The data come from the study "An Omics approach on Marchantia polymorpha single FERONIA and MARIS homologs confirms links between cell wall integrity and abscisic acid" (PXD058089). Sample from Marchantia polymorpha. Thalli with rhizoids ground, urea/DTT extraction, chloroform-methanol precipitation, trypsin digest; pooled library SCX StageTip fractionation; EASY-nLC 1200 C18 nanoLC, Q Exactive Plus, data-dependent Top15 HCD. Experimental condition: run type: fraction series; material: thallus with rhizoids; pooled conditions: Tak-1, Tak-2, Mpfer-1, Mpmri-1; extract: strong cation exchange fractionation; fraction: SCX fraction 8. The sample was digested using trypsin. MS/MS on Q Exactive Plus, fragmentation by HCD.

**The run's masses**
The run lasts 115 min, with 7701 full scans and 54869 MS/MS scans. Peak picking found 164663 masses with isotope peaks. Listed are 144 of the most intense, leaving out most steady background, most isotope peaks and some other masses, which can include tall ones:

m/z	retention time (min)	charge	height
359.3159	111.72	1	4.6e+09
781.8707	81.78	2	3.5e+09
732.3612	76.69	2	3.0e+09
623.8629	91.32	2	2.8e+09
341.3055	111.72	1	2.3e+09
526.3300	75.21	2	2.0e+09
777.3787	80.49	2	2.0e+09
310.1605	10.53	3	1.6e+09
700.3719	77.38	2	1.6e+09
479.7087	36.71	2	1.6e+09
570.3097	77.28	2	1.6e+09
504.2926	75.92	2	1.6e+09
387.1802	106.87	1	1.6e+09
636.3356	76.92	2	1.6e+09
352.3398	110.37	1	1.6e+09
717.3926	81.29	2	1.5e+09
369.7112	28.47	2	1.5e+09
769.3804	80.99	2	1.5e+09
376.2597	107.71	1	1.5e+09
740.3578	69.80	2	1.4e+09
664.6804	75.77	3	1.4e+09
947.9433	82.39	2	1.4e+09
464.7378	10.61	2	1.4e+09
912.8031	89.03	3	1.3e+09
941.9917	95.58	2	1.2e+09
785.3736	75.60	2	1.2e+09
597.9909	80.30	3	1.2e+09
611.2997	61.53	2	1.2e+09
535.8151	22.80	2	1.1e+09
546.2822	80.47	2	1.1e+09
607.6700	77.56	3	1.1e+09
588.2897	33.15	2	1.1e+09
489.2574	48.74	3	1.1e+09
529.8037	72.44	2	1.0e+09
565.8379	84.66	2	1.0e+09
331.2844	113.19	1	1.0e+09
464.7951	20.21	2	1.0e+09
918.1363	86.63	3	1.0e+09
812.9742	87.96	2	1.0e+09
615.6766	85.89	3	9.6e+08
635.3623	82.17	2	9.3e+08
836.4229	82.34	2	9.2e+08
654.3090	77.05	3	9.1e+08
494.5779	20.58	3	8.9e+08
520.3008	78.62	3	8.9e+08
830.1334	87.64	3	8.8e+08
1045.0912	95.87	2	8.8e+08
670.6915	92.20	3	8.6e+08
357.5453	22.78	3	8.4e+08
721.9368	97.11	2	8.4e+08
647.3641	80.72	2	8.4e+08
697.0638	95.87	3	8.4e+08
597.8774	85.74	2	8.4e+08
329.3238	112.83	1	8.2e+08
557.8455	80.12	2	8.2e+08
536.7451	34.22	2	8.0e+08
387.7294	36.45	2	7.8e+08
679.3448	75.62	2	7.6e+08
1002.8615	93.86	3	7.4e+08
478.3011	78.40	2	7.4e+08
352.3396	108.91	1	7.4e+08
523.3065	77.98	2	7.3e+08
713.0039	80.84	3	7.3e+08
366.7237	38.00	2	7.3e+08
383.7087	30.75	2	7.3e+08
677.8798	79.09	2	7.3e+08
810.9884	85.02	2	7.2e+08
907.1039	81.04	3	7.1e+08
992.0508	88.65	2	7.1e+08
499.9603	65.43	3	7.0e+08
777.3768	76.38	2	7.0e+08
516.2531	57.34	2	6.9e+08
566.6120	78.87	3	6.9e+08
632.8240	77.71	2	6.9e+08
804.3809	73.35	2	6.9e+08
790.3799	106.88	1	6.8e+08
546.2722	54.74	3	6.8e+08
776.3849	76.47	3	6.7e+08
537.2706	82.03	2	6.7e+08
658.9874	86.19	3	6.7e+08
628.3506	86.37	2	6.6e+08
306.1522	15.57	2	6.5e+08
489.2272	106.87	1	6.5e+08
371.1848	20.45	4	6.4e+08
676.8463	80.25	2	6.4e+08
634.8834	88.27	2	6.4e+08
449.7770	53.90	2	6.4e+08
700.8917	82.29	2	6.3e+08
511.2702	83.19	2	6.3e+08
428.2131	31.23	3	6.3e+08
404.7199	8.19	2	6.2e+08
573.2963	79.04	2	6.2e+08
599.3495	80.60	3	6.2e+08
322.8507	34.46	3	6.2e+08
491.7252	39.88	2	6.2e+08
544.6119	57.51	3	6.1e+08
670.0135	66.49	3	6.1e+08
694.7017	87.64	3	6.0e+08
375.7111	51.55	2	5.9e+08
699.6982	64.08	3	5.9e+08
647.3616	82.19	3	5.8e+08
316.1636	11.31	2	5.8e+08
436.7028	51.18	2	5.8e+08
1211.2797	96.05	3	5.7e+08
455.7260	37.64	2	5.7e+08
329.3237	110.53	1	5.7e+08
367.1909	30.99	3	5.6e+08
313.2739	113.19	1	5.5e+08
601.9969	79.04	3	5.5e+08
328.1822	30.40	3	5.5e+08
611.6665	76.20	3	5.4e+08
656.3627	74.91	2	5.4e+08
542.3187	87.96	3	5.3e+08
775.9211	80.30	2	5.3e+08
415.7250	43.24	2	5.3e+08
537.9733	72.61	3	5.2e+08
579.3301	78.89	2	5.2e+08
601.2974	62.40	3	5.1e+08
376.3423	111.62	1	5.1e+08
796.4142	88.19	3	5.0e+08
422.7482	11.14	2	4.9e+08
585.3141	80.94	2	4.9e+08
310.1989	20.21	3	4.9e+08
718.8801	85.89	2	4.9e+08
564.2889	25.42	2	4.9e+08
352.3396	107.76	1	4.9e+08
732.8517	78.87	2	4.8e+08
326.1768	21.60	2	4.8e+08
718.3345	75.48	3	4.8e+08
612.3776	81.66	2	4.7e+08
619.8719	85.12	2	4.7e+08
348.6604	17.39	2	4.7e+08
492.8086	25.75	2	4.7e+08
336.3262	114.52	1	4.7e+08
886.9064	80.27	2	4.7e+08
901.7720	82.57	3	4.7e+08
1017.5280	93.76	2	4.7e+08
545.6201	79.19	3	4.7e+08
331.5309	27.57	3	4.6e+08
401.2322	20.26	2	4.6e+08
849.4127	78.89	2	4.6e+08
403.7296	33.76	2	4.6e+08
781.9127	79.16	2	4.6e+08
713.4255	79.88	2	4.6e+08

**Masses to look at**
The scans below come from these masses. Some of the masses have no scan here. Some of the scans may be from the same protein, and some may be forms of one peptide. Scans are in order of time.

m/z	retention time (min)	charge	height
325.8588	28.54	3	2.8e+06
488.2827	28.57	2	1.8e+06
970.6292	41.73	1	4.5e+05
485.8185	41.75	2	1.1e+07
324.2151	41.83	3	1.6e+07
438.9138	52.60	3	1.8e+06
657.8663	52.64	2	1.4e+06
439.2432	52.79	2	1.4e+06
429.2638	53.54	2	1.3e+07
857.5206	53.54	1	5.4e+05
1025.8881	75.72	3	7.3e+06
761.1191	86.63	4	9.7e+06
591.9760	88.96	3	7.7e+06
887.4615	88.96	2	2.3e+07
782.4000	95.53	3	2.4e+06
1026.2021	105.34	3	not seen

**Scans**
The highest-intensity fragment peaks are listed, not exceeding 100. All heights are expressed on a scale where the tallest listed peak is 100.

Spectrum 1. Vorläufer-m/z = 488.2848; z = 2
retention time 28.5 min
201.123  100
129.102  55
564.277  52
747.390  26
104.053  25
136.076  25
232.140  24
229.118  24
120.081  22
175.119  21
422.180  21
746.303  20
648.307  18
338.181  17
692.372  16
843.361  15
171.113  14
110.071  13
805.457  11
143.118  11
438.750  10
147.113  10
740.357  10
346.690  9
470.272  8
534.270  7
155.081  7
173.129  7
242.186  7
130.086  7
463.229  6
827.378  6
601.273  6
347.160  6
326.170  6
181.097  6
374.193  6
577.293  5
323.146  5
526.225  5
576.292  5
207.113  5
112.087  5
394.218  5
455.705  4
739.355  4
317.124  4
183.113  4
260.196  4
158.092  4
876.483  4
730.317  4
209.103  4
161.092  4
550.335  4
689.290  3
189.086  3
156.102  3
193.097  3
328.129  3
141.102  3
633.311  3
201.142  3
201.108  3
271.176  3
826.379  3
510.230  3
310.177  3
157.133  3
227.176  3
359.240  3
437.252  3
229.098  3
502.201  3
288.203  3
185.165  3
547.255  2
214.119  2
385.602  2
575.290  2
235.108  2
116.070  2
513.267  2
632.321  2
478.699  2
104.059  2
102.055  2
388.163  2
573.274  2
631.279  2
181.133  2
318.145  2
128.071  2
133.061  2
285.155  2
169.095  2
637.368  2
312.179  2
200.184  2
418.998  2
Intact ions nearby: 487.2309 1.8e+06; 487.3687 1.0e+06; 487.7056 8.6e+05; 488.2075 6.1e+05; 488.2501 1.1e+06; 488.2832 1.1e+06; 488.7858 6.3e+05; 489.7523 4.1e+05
Interpreted peaks:
y(1)	175.119
y(2)	338.181
y(4)	564.277
y(5)	692.372
y(5) 2+	346.690
y(6)	805.457
y(7) 2+	438.750
b(2)	171.113
y(1)-NH3	158.092
y(4)-NH3	547.255
a(2)	143.118
immonium E	102.055
immonium R-NH3	112.087
immonium Y	136.076
ID: VAIKPEYR, almost certain, 98%

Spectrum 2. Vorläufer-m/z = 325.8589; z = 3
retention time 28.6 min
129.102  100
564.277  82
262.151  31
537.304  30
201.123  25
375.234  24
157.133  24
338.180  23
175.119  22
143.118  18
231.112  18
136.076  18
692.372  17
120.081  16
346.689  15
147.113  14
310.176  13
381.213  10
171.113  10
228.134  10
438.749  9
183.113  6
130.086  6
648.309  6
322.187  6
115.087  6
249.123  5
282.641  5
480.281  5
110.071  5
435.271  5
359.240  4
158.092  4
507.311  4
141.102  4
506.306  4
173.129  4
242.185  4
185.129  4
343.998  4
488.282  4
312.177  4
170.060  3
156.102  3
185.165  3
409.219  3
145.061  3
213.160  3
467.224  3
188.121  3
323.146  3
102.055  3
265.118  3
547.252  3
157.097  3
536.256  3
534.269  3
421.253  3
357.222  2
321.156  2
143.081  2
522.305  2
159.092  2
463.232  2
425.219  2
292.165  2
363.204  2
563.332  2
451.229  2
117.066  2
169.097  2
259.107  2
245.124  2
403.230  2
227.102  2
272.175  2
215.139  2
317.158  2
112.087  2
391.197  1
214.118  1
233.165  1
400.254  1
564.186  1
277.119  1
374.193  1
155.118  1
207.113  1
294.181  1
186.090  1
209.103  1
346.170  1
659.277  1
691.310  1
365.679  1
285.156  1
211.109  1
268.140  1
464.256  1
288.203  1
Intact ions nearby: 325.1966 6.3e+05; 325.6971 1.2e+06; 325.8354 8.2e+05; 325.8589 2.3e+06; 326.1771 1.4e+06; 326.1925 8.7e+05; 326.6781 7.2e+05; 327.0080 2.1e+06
Same neutral mass as scan 1, in a different charge state and at about the same time. Recurring here: that scan's b(2), y(1), y(2), y(4), y(5), y(5) 2+ and y(7) 2+.
Interpreted peaks:
y(1)	175.119
y(2)	338.180
y(3)	467.224
y(4)	564.277
y(4) 2+	282.641
y(5)	692.372
y(5) 2+	346.689
y(6) 2+	403.230
y(7) 2+	438.749
b(2)	171.113
y(1)-NH3	158.092
y(2)-NH3	321.156
y(4)-NH3	547.252
a(2)	143.118
prec 2+	488.282
immonium E	102.055
immonium R-NH3	112.087
immonium Y	136.076
ID: VAIKPEYR, almost certain, 99%

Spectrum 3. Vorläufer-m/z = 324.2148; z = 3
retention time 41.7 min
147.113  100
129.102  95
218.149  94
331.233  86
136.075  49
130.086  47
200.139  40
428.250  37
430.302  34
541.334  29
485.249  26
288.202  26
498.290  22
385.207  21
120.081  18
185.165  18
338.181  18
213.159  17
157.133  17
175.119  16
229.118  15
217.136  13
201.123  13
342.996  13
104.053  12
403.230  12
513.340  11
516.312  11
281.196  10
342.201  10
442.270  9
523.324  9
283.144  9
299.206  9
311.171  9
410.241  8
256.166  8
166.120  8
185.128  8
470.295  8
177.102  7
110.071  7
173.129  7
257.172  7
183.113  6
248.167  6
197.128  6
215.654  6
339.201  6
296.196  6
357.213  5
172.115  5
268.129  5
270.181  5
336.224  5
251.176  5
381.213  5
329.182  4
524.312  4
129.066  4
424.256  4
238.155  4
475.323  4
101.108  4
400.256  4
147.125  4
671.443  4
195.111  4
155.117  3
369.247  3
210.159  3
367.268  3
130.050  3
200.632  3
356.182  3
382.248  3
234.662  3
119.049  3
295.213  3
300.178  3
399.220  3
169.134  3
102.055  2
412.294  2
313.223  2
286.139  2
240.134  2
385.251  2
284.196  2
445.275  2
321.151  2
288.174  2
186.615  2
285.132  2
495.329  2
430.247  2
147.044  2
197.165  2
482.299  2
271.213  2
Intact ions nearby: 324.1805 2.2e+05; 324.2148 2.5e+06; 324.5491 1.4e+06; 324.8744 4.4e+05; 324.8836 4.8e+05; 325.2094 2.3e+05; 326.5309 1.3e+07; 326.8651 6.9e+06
Interpreted peaks:
y(1)	147.113
y(2)	218.149
y(3)	331.233
y(3) 2+	166.120
y(4)	430.302
y(4) 2+	215.654
b(2)	200.139
b(3)	299.206
b(4)	428.250
b(5)	541.334
y(1)-H2O	129.102
y(1)-NH3	130.086
y(2)-NH3	201.123
y(3)-H2O	313.223
y(4)-H2O	412.294
b(2)-NH3	183.113
b(3)-H2O	281.196
b(4)-H2O	410.241
b(5)-H2O	523.324
b(5)-NH3	524.312
a(3)	271.213
a(4)	400.256
a(5)	513.340
int. LA-CO	157.133
int. LA	185.128
int. IV-CO	185.165
int. IV	213.159
int. VE	229.118
int. VLA	284.196
int. KVE-H2O	339.201
int. VEI	342.201
int. KVE	357.213
int. KVEI	470.295
immonium K	101.108
immonium E	102.055
ID: AKVEIVLAK, almost certain, 99%

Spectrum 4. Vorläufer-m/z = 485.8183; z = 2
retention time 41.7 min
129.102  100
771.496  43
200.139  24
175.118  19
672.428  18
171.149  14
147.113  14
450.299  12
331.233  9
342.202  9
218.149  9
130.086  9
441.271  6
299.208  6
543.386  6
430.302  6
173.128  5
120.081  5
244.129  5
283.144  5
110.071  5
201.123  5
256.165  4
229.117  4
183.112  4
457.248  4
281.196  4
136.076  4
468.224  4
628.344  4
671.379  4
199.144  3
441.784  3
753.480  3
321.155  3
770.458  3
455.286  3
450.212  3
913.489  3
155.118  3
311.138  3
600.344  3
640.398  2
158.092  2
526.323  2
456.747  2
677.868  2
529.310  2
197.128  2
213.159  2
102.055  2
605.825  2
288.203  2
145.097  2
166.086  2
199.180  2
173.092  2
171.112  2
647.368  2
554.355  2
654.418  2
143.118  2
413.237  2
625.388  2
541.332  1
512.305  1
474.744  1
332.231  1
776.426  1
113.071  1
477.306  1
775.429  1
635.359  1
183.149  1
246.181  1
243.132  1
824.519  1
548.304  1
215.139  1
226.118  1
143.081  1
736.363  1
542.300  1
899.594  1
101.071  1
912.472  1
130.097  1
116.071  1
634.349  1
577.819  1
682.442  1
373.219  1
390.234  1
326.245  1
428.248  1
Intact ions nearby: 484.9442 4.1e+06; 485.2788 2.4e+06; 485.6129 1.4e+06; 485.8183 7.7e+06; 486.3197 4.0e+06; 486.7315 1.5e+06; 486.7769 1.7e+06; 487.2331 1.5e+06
The same neutral mass as scan 3, in a different charge state and at about the same time. Shared peaks include scan 3's b(2), b(3), b(4), b(5), y(1), y(2), y(3) and y(4).
Interpreted peaks:
y(1)	147.113
y(2)	218.149
y(3)	331.233
y(4)	430.302
y(5)	543.386
y(6)	672.428
y(7)	771.496
y(8)	899.594
y(8) 2+	450.299
b(2)	200.139
b(3)	299.208
b(4)	428.248
b(5)	541.332
b(6)	640.398
b(7)	753.480
b(8)	824.519
y(1)-H2O	129.102
y(1)-NH3	130.086
y(2)-NH3	201.123
y(6)-H2O	654.418
y(8)-NH3 2+	441.784
b(2)-NH3	183.112
b(3)-H2O	281.196
prec-NH3 2+	477.306
int. IVL	326.245
int. VEI	342.202
int. VEIV	441.271
int. EIVL	455.286
immonium E	102.055
ID: AKVEIVLAK, almost certain, 99%

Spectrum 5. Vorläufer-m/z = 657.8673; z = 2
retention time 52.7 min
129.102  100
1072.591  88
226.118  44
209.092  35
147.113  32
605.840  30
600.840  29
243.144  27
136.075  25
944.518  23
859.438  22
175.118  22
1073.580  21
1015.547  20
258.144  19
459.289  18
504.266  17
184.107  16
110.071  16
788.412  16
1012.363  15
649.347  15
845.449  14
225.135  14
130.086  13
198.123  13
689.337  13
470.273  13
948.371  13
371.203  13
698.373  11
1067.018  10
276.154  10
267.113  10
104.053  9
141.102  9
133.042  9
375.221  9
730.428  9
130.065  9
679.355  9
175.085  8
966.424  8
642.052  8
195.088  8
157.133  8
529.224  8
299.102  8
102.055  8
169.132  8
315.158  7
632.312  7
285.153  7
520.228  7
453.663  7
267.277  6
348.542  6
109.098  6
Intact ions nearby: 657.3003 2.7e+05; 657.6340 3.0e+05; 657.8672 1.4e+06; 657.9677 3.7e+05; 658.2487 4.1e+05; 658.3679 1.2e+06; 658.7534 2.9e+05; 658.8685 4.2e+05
Interpreted peaks:
y(1)	147.113
y(2)	276.154
y(3)	375.221
y(4)	504.266
y(6)	730.428
y(7)	845.449
y(8)	944.518
y(10)	1072.591
y(11) 2+	600.840
b(2)	243.144
b(4)	371.203
b(5)	470.273
b(7)	698.373
y(1)-H2O	129.102
y(1)-NH3	130.086
y(2)-H2O	258.144
b(2)-H2O	225.135
b(2)-NH3	226.118
prec-NH3 2+	649.347
immonium E	102.055
ID: NKGAVDLIEVEK, almost certain, 99%

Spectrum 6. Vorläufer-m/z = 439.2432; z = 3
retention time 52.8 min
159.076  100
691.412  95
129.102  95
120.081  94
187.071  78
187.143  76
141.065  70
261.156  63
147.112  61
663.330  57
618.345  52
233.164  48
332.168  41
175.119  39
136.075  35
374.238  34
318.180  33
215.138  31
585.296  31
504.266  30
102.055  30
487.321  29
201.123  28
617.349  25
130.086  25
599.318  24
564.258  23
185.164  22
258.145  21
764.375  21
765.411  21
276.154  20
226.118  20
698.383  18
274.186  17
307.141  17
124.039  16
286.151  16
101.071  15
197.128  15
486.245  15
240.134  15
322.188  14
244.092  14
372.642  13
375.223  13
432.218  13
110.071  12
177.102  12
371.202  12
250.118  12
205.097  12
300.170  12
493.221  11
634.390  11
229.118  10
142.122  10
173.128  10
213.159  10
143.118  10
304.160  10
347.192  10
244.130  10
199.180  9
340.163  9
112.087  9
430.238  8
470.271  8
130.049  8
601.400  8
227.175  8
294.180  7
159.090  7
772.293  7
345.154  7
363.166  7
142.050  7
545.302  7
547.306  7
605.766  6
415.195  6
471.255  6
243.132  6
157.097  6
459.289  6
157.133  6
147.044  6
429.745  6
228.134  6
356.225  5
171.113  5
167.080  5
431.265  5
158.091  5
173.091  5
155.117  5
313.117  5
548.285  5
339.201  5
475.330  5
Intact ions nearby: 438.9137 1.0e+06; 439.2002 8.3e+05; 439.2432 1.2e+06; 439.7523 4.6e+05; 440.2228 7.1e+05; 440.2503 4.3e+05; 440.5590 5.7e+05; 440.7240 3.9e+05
Interpreted peaks:
y(1)	147.112
y(2)	276.154
y(3)	375.223
y(4)	504.266
y(5)	617.349
b(3)	300.170
b(4)	371.202
b(5)	470.271
b(6)	585.296
b(7)	698.383
y(1)-H2O	129.102
y(1)-NH3	130.086
y(2)-H2O	258.145
b(2)-NH3	226.118
b(4)-H2O 2+	177.102
immonium E	102.055
ID: NKGAVDLIEVEK selected as M+1, highly likely, 90%

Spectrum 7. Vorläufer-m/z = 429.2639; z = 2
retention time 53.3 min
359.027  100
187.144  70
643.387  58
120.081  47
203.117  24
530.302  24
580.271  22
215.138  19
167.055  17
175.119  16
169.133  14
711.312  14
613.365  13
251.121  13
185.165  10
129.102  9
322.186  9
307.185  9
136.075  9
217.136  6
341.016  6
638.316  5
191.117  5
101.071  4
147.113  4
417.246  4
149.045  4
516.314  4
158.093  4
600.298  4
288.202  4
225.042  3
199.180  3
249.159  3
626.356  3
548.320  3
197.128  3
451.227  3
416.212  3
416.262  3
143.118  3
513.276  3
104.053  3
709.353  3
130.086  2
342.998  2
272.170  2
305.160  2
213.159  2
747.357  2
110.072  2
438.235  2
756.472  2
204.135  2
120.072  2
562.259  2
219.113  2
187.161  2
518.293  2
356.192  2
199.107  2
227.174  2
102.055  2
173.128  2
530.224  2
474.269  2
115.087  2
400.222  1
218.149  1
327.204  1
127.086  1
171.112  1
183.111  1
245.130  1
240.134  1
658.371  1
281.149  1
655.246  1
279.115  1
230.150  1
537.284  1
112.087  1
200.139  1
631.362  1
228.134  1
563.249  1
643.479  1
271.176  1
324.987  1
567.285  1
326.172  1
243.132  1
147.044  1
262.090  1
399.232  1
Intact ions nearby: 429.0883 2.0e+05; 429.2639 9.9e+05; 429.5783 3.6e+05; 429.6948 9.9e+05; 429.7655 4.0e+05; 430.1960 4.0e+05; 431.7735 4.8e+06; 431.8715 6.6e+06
Interpreted peaks:
y(1)	175.119
y(2)	288.202
y(3)	416.262
y(4)	530.302
y(5)	643.387
y(6)	756.472
b(2)	215.138
y(1)-NH3	158.093
y(2)-NH3	271.176
y(3)-NH3	399.232
y(4)-NH3	513.276
y(5)-NH3	626.356
b(2)-H2O	197.128
a(2)	187.144
int. LNQ	356.192
immonium Q	101.071
immonium R-NH3	112.087
ID: TLLNQLR, almost certain, 99%

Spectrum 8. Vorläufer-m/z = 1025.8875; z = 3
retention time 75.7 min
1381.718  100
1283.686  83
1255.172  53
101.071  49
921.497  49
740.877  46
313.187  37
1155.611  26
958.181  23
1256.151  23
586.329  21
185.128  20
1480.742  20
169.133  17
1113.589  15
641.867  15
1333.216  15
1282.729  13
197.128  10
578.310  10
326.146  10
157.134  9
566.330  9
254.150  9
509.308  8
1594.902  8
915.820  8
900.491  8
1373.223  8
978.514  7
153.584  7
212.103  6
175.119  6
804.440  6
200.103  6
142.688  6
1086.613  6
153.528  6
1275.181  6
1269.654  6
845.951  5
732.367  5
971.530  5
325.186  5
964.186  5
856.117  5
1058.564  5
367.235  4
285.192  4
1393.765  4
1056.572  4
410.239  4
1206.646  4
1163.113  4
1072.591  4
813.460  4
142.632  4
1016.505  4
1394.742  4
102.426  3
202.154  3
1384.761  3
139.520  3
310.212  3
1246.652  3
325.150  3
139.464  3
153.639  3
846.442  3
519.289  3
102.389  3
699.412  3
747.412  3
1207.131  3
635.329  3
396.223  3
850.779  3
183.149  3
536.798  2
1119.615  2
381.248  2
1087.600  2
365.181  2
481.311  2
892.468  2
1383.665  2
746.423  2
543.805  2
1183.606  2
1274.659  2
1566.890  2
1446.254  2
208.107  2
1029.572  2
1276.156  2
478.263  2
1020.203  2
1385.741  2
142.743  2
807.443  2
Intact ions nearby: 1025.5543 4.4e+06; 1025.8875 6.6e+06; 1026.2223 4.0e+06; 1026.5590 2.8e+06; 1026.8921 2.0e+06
Interpreted peaks:
y(1)	175.119
y(6)	586.329
y(7)	699.412
y(8)	813.460
y(9)	900.491
y(10)	971.530
y(11)	1058.564
y(12)	1155.611
y(12) 2+	578.310
y(13)	1269.654
y(13) 2+	635.329
y(15)	1480.742
y(15) 2+	740.877
y(17) 2+	845.951
y(20) 2+	978.514
y(21) 2+	1056.572
y(22) 2+	1113.589
y(23) 2+	1163.113
y(24) 2+	1206.646
y(25) 2+	1255.172
y(26) 2+	1283.686
y(27) 2+	1333.216
y(28) 2+	1381.718
y(29) 3+	964.186
b(2)	185.128
b(3)	313.187
b(4)	410.239
b(5)	509.308
b(6)	566.330
b(11)	1119.615
b(14)	1384.761
b(16)	1594.902
y(15)-NH3 2+	732.367
y(19)-NH3 2+	921.497
y(25)-NH3 2+	1246.652
y(26)-H2O 2+	1274.659
y(26)-NH3 2+	1275.181
y(28)-NH3 2+	1373.223
b(29)-NH3 2+	1385.741
a(2)	157.134
a(3)	285.192
a(5)	481.311
int. PV-CO	169.133
int. PV	197.128
int. AQ	200.103
int. PN	212.103
int. PVG	254.150
int. QPV	325.186
int. PNN	326.146
int. AQPV	396.223
immonium Q	101.071
ID: IAQPVGPSVNRPPAPIPNNPSASNLPGSGIR selected as M+1, almost certain, 99%

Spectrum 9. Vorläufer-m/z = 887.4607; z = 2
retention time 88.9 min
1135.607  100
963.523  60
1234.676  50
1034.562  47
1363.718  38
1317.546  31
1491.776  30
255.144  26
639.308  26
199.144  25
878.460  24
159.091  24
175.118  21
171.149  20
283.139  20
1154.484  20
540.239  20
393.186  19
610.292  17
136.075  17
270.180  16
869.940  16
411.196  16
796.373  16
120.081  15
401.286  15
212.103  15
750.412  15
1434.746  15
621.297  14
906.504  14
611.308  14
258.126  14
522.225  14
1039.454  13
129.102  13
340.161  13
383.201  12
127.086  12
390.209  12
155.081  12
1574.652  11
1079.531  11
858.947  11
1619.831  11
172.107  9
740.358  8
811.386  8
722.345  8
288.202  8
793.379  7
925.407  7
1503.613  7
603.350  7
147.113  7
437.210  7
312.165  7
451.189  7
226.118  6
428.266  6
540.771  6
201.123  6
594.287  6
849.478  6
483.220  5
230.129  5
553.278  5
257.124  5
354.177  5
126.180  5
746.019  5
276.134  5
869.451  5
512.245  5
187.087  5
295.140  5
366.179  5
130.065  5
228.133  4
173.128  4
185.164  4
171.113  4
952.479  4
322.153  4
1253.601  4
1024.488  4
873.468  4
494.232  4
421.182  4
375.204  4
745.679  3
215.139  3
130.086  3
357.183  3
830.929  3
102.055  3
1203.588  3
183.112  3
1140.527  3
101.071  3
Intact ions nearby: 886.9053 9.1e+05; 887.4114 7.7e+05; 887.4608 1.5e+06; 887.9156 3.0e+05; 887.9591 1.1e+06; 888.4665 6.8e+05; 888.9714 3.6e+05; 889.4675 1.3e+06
Interpreted peaks:
y(1)	175.118
y(2)	288.202
y(3)	401.286
y(5)	603.350
y(6)	750.412
y(7)	849.478
y(8)	906.504
y(9)	963.523
y(10)	1034.562
y(11)	1135.607
y(12)	1234.676
y(13)	1363.718
y(14)	1434.746
y(15)	1491.776
y(17)	1619.831
y(18) 2+	858.947
b(2)	155.081
b(3)	212.103
b(4)	283.139
b(5)	340.161
b(6)	411.196
b(7)	540.239
b(8)	639.308
b(9)	740.358
b(10)	811.386
b(5)-H2O	322.153
b(6)-H2O	393.186
b(7)-H2O	522.225
b(8)-H2O	621.297
b(9)-H2O	722.345
b(10)-H2O	793.379
a(2)	127.086
a(4)	255.144
a(5)	312.165
a(6)	383.201
a(7)	512.245
a(8)	611.308
prec-H2O 2+	878.460
int. VT-CO	173.128
int. VT-H2O	183.112
int. VT	201.123
int. PGA	226.118
int. GAGA	257.124
int. PGAGA	354.177
int. PGAGAE	483.220
immonium E	102.055
immonium F	120.081
ID: GPGAGAEVTAGGVFSDLLR, almost certain, 99%

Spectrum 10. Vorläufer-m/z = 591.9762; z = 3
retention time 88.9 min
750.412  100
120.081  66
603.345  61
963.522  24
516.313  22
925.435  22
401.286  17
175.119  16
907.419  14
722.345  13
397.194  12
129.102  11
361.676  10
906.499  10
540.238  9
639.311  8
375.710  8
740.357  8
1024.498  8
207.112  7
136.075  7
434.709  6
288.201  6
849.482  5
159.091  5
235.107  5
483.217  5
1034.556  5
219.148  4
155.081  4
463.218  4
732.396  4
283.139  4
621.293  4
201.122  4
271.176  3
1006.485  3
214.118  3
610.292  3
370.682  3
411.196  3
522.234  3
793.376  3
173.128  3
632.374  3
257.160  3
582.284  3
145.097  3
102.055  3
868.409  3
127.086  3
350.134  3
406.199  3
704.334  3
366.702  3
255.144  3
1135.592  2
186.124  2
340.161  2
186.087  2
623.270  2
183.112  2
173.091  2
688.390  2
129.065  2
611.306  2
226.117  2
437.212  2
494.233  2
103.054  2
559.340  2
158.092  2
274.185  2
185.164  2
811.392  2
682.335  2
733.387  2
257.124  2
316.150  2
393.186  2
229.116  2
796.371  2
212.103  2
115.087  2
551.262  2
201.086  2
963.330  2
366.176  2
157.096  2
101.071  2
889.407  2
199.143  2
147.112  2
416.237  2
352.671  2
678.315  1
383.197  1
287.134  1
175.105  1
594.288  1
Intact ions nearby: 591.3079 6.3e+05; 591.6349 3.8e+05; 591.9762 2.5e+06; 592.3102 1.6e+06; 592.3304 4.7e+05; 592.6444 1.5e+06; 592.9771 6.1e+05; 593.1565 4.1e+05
Same neutral mass as scan 9, at another charge and at about the same time. The peaks in common include that scan's y(2), y(3), y(5), y(6), y(7), y(8), y(9) and y(10).
Interpreted peaks:
y(1)	175.119
y(2)	288.201
y(3)	401.286
y(4)	516.313
y(5)	603.345
y(6)	750.412
y(6) 2+	375.710
y(7)	849.482
y(8)	906.499
y(9)	963.522
y(10)	1034.556
b(2)	155.081
b(3)	212.103
b(4)	283.139
b(5)	340.161
b(6)	411.196
b(7)	540.238
b(8)	639.311
b(9)	740.357
b(10)	811.392
b(11)	868.409
b(12)	925.435
b(13)	1024.498
y(1)-NH3	158.092
y(2)-NH3	271.176
y(6)-H2O	732.396
y(6)-NH3	733.387
y(6)-H2O 2+	366.702
y(7)-H2O 2+	416.237
b(6)-H2O	393.186
b(7)-H2O	522.234
b(8)-H2O	621.293
b(9)-H2O	722.345
b(10)-H2O	793.376
b(12)-H2O	907.419
b(13)-H2O	1006.485
a(2)	127.086
a(4)	255.144
int. GA-CO	101.071
int. GA	129.065
int. GV-CO	129.102
int. TA-CO	145.097
int. GV	157.096
int. TA	173.091
int. VT-CO	173.128
int. VT-H2O	183.112
int. GAG	186.087
int. AE	201.086
int. VT	201.122
int. FS-CO	207.112
int. GGV	214.118
int. PGA	226.117
int. EV	229.116
int. FS	235.107
int. GAGA	257.124
int. TAGG	287.134
int. SDL	316.150
int. FSD	350.134
int. FSDL	463.218
int. PGAGAE	483.217
immonium E	102.055
immonium F	120.081
ID: GPGAGAEVTAGGVFSDLLR, almost certain, 99%

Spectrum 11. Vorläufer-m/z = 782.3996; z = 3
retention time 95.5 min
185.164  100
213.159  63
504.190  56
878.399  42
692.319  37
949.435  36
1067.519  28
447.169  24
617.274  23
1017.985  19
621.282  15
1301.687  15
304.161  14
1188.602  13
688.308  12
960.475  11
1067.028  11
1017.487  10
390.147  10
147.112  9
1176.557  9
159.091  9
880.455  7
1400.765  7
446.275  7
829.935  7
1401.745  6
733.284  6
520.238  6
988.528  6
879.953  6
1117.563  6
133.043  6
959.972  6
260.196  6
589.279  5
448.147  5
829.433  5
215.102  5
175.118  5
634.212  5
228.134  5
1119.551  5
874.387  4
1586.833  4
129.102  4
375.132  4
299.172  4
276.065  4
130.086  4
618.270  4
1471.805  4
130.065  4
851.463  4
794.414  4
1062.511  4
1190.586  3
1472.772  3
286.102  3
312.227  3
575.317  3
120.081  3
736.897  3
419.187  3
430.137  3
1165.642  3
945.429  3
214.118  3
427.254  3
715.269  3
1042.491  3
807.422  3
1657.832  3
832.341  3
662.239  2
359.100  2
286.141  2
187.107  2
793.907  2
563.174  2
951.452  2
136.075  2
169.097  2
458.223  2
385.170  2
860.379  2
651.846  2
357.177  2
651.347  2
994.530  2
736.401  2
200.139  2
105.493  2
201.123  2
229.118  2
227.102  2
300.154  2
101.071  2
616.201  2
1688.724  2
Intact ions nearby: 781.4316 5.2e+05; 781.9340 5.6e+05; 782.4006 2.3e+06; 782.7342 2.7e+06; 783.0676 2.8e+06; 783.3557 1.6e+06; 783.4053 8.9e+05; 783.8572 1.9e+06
Interpreted peaks:
y(1)	147.112
y(2)	260.196
y(3)	446.275
y(4)	575.317
y(6)	851.463
y(7)	988.528
y(8)	1117.563
y(9)	1188.602
y(10)	1301.687
y(10) 2+	651.347
y(11)	1400.765
y(12)	1471.805
y(12) 2+	736.401
y(13)	1586.833
y(13) 2+	793.907
y(14) 2+	829.433
y(15) 2+	879.953
y(16) 2+	959.972
y(17) 2+	1017.487
y(18) 2+	1067.028
b(2)	213.159
b(3)	312.227
b(4)	427.254
b(8)	874.387
b(9)	945.429
y(1)-H2O	129.102
y(1)-NH3	130.086
y(16)-NH3 2+	951.452
a(2)	185.164
int. DAV	286.141
int. ADAV	357.177
int. VDC(cam)	375.132
int. DC(cam)TA	448.147
immonium C(cam)	133.043
immonium Y	136.075
immonium W	159.091
y(10) 2+ M+1	651.846
y(12) 2+ M+1	736.897
y(13) 2+ M+1	794.414
y(14) 2+ M+1	829.935
y(15) 2+ M+1	880.455
y(16) 2+ M+1	960.475
y(17) 2+ M+1	1017.985
ID: VIVDC(cam)TADAVIAEHYLEWLK, almost certain, 99%

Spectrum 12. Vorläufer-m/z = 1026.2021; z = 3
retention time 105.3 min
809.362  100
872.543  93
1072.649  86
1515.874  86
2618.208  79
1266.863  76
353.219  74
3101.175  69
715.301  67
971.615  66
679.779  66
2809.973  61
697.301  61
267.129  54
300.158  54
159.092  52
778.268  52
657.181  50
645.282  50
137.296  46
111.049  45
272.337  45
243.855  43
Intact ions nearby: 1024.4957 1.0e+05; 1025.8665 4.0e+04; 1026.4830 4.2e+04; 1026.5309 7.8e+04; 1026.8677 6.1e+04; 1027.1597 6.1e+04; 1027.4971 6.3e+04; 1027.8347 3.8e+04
Interpreted peaks:
y(8)	872.543
y(9)	971.615
y(10)	1072.649
y(15)	1515.874
b(10) 2+	645.282
b(14) 2+	809.362
b(11)-H2O 2+	679.779
b(12)-H2O 2+	715.301
ID: YM(ox)QQHDEVELSALGMAIATVVTVAEILK selected as M+1, about even, 50%; alternatively YMQQH(ox)DEVELSALGMAIATVVTVAEILK selected as M+1, less likely, 5%
Positional isomers that this scan does not fully resolve.

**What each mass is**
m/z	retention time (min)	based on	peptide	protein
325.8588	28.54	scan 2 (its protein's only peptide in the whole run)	VAIKPEYR	UBA domain-containing protein (A0A176WDX5) (rests on one peptide)
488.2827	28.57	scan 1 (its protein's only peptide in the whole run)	VAIKPEYR	UBA domain-containing protein (A0A176WDX5) (rests on one peptide)
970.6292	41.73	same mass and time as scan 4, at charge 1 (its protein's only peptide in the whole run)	AKVEIVLAK	DNA/RNA-binding protein Alba-like domain-containing protein (A0A176VSQ9) (rests on one peptide)
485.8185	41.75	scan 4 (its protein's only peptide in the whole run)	AKVEIVLAK	DNA/RNA-binding protein Alba-like domain-containing protein (A0A176VSQ9) (rests on one peptide)
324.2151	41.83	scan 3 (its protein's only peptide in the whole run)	AKVEIVLAK	DNA/RNA-binding protein Alba-like domain-containing protein (A0A176VSQ9) (rests on one peptide)
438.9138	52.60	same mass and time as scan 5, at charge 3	NKGAVDLIEVEK	ACT domain-containing protein (A0A176VPN1)
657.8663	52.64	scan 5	NKGAVDLIEVEK	ACT domain-containing protein (A0A176VPN1)
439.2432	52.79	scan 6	NKGAVDLIEVEK selected as M+1	ACT domain-containing protein (A0A176VPN1)
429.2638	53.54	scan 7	TLLNQLR	ACT domain-containing protein (A0A176VPN1)
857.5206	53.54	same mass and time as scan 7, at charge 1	TLLNQLR	ACT domain-containing protein (A0A176VPN1)
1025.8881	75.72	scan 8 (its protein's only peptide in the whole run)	IAQPVGPSVNRPPAPIPNNPSASNLPGSGIR selected as M+1	UBA domain-containing protein (A0A176WDX5) (rests on one peptide)
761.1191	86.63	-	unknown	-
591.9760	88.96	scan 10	GPGAGAEVTAGGVFSDLLR	ACT domain-containing protein (A0A176VPN1)
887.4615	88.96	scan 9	GPGAGAEVTAGGVFSDLLR	ACT domain-containing protein (A0A176VPN1)
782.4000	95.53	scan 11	VIVDC(cam)TADAVIAEHYLEWLK	ACT domain-containing protein (A0A176VPN1)
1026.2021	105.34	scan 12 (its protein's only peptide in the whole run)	YM(ox)QQHDEVELSALGMAIATVVTVAEILK selected as M+1 (uncertain)	DNA/RNA-binding protein Alba-like domain-containing protein (A0A176VSQ9), if the peptide is right (rests on one peptide)

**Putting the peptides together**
- Scans 1, 2 and 8: 2 peptides of UBA domain-containing protein (AXG93_150s1030, A0A176WDX5). These scans cover residues 54-92 of its 220 residues.
- Scans 5, 6, 7, 9, 10 and 11: 4 peptides of ACT domain-containing protein (AXG93_3491s1010, A0A176VPN1). These scans cover residues 591-597, 664-683, 869-880 and 910-928 of its 937 residues.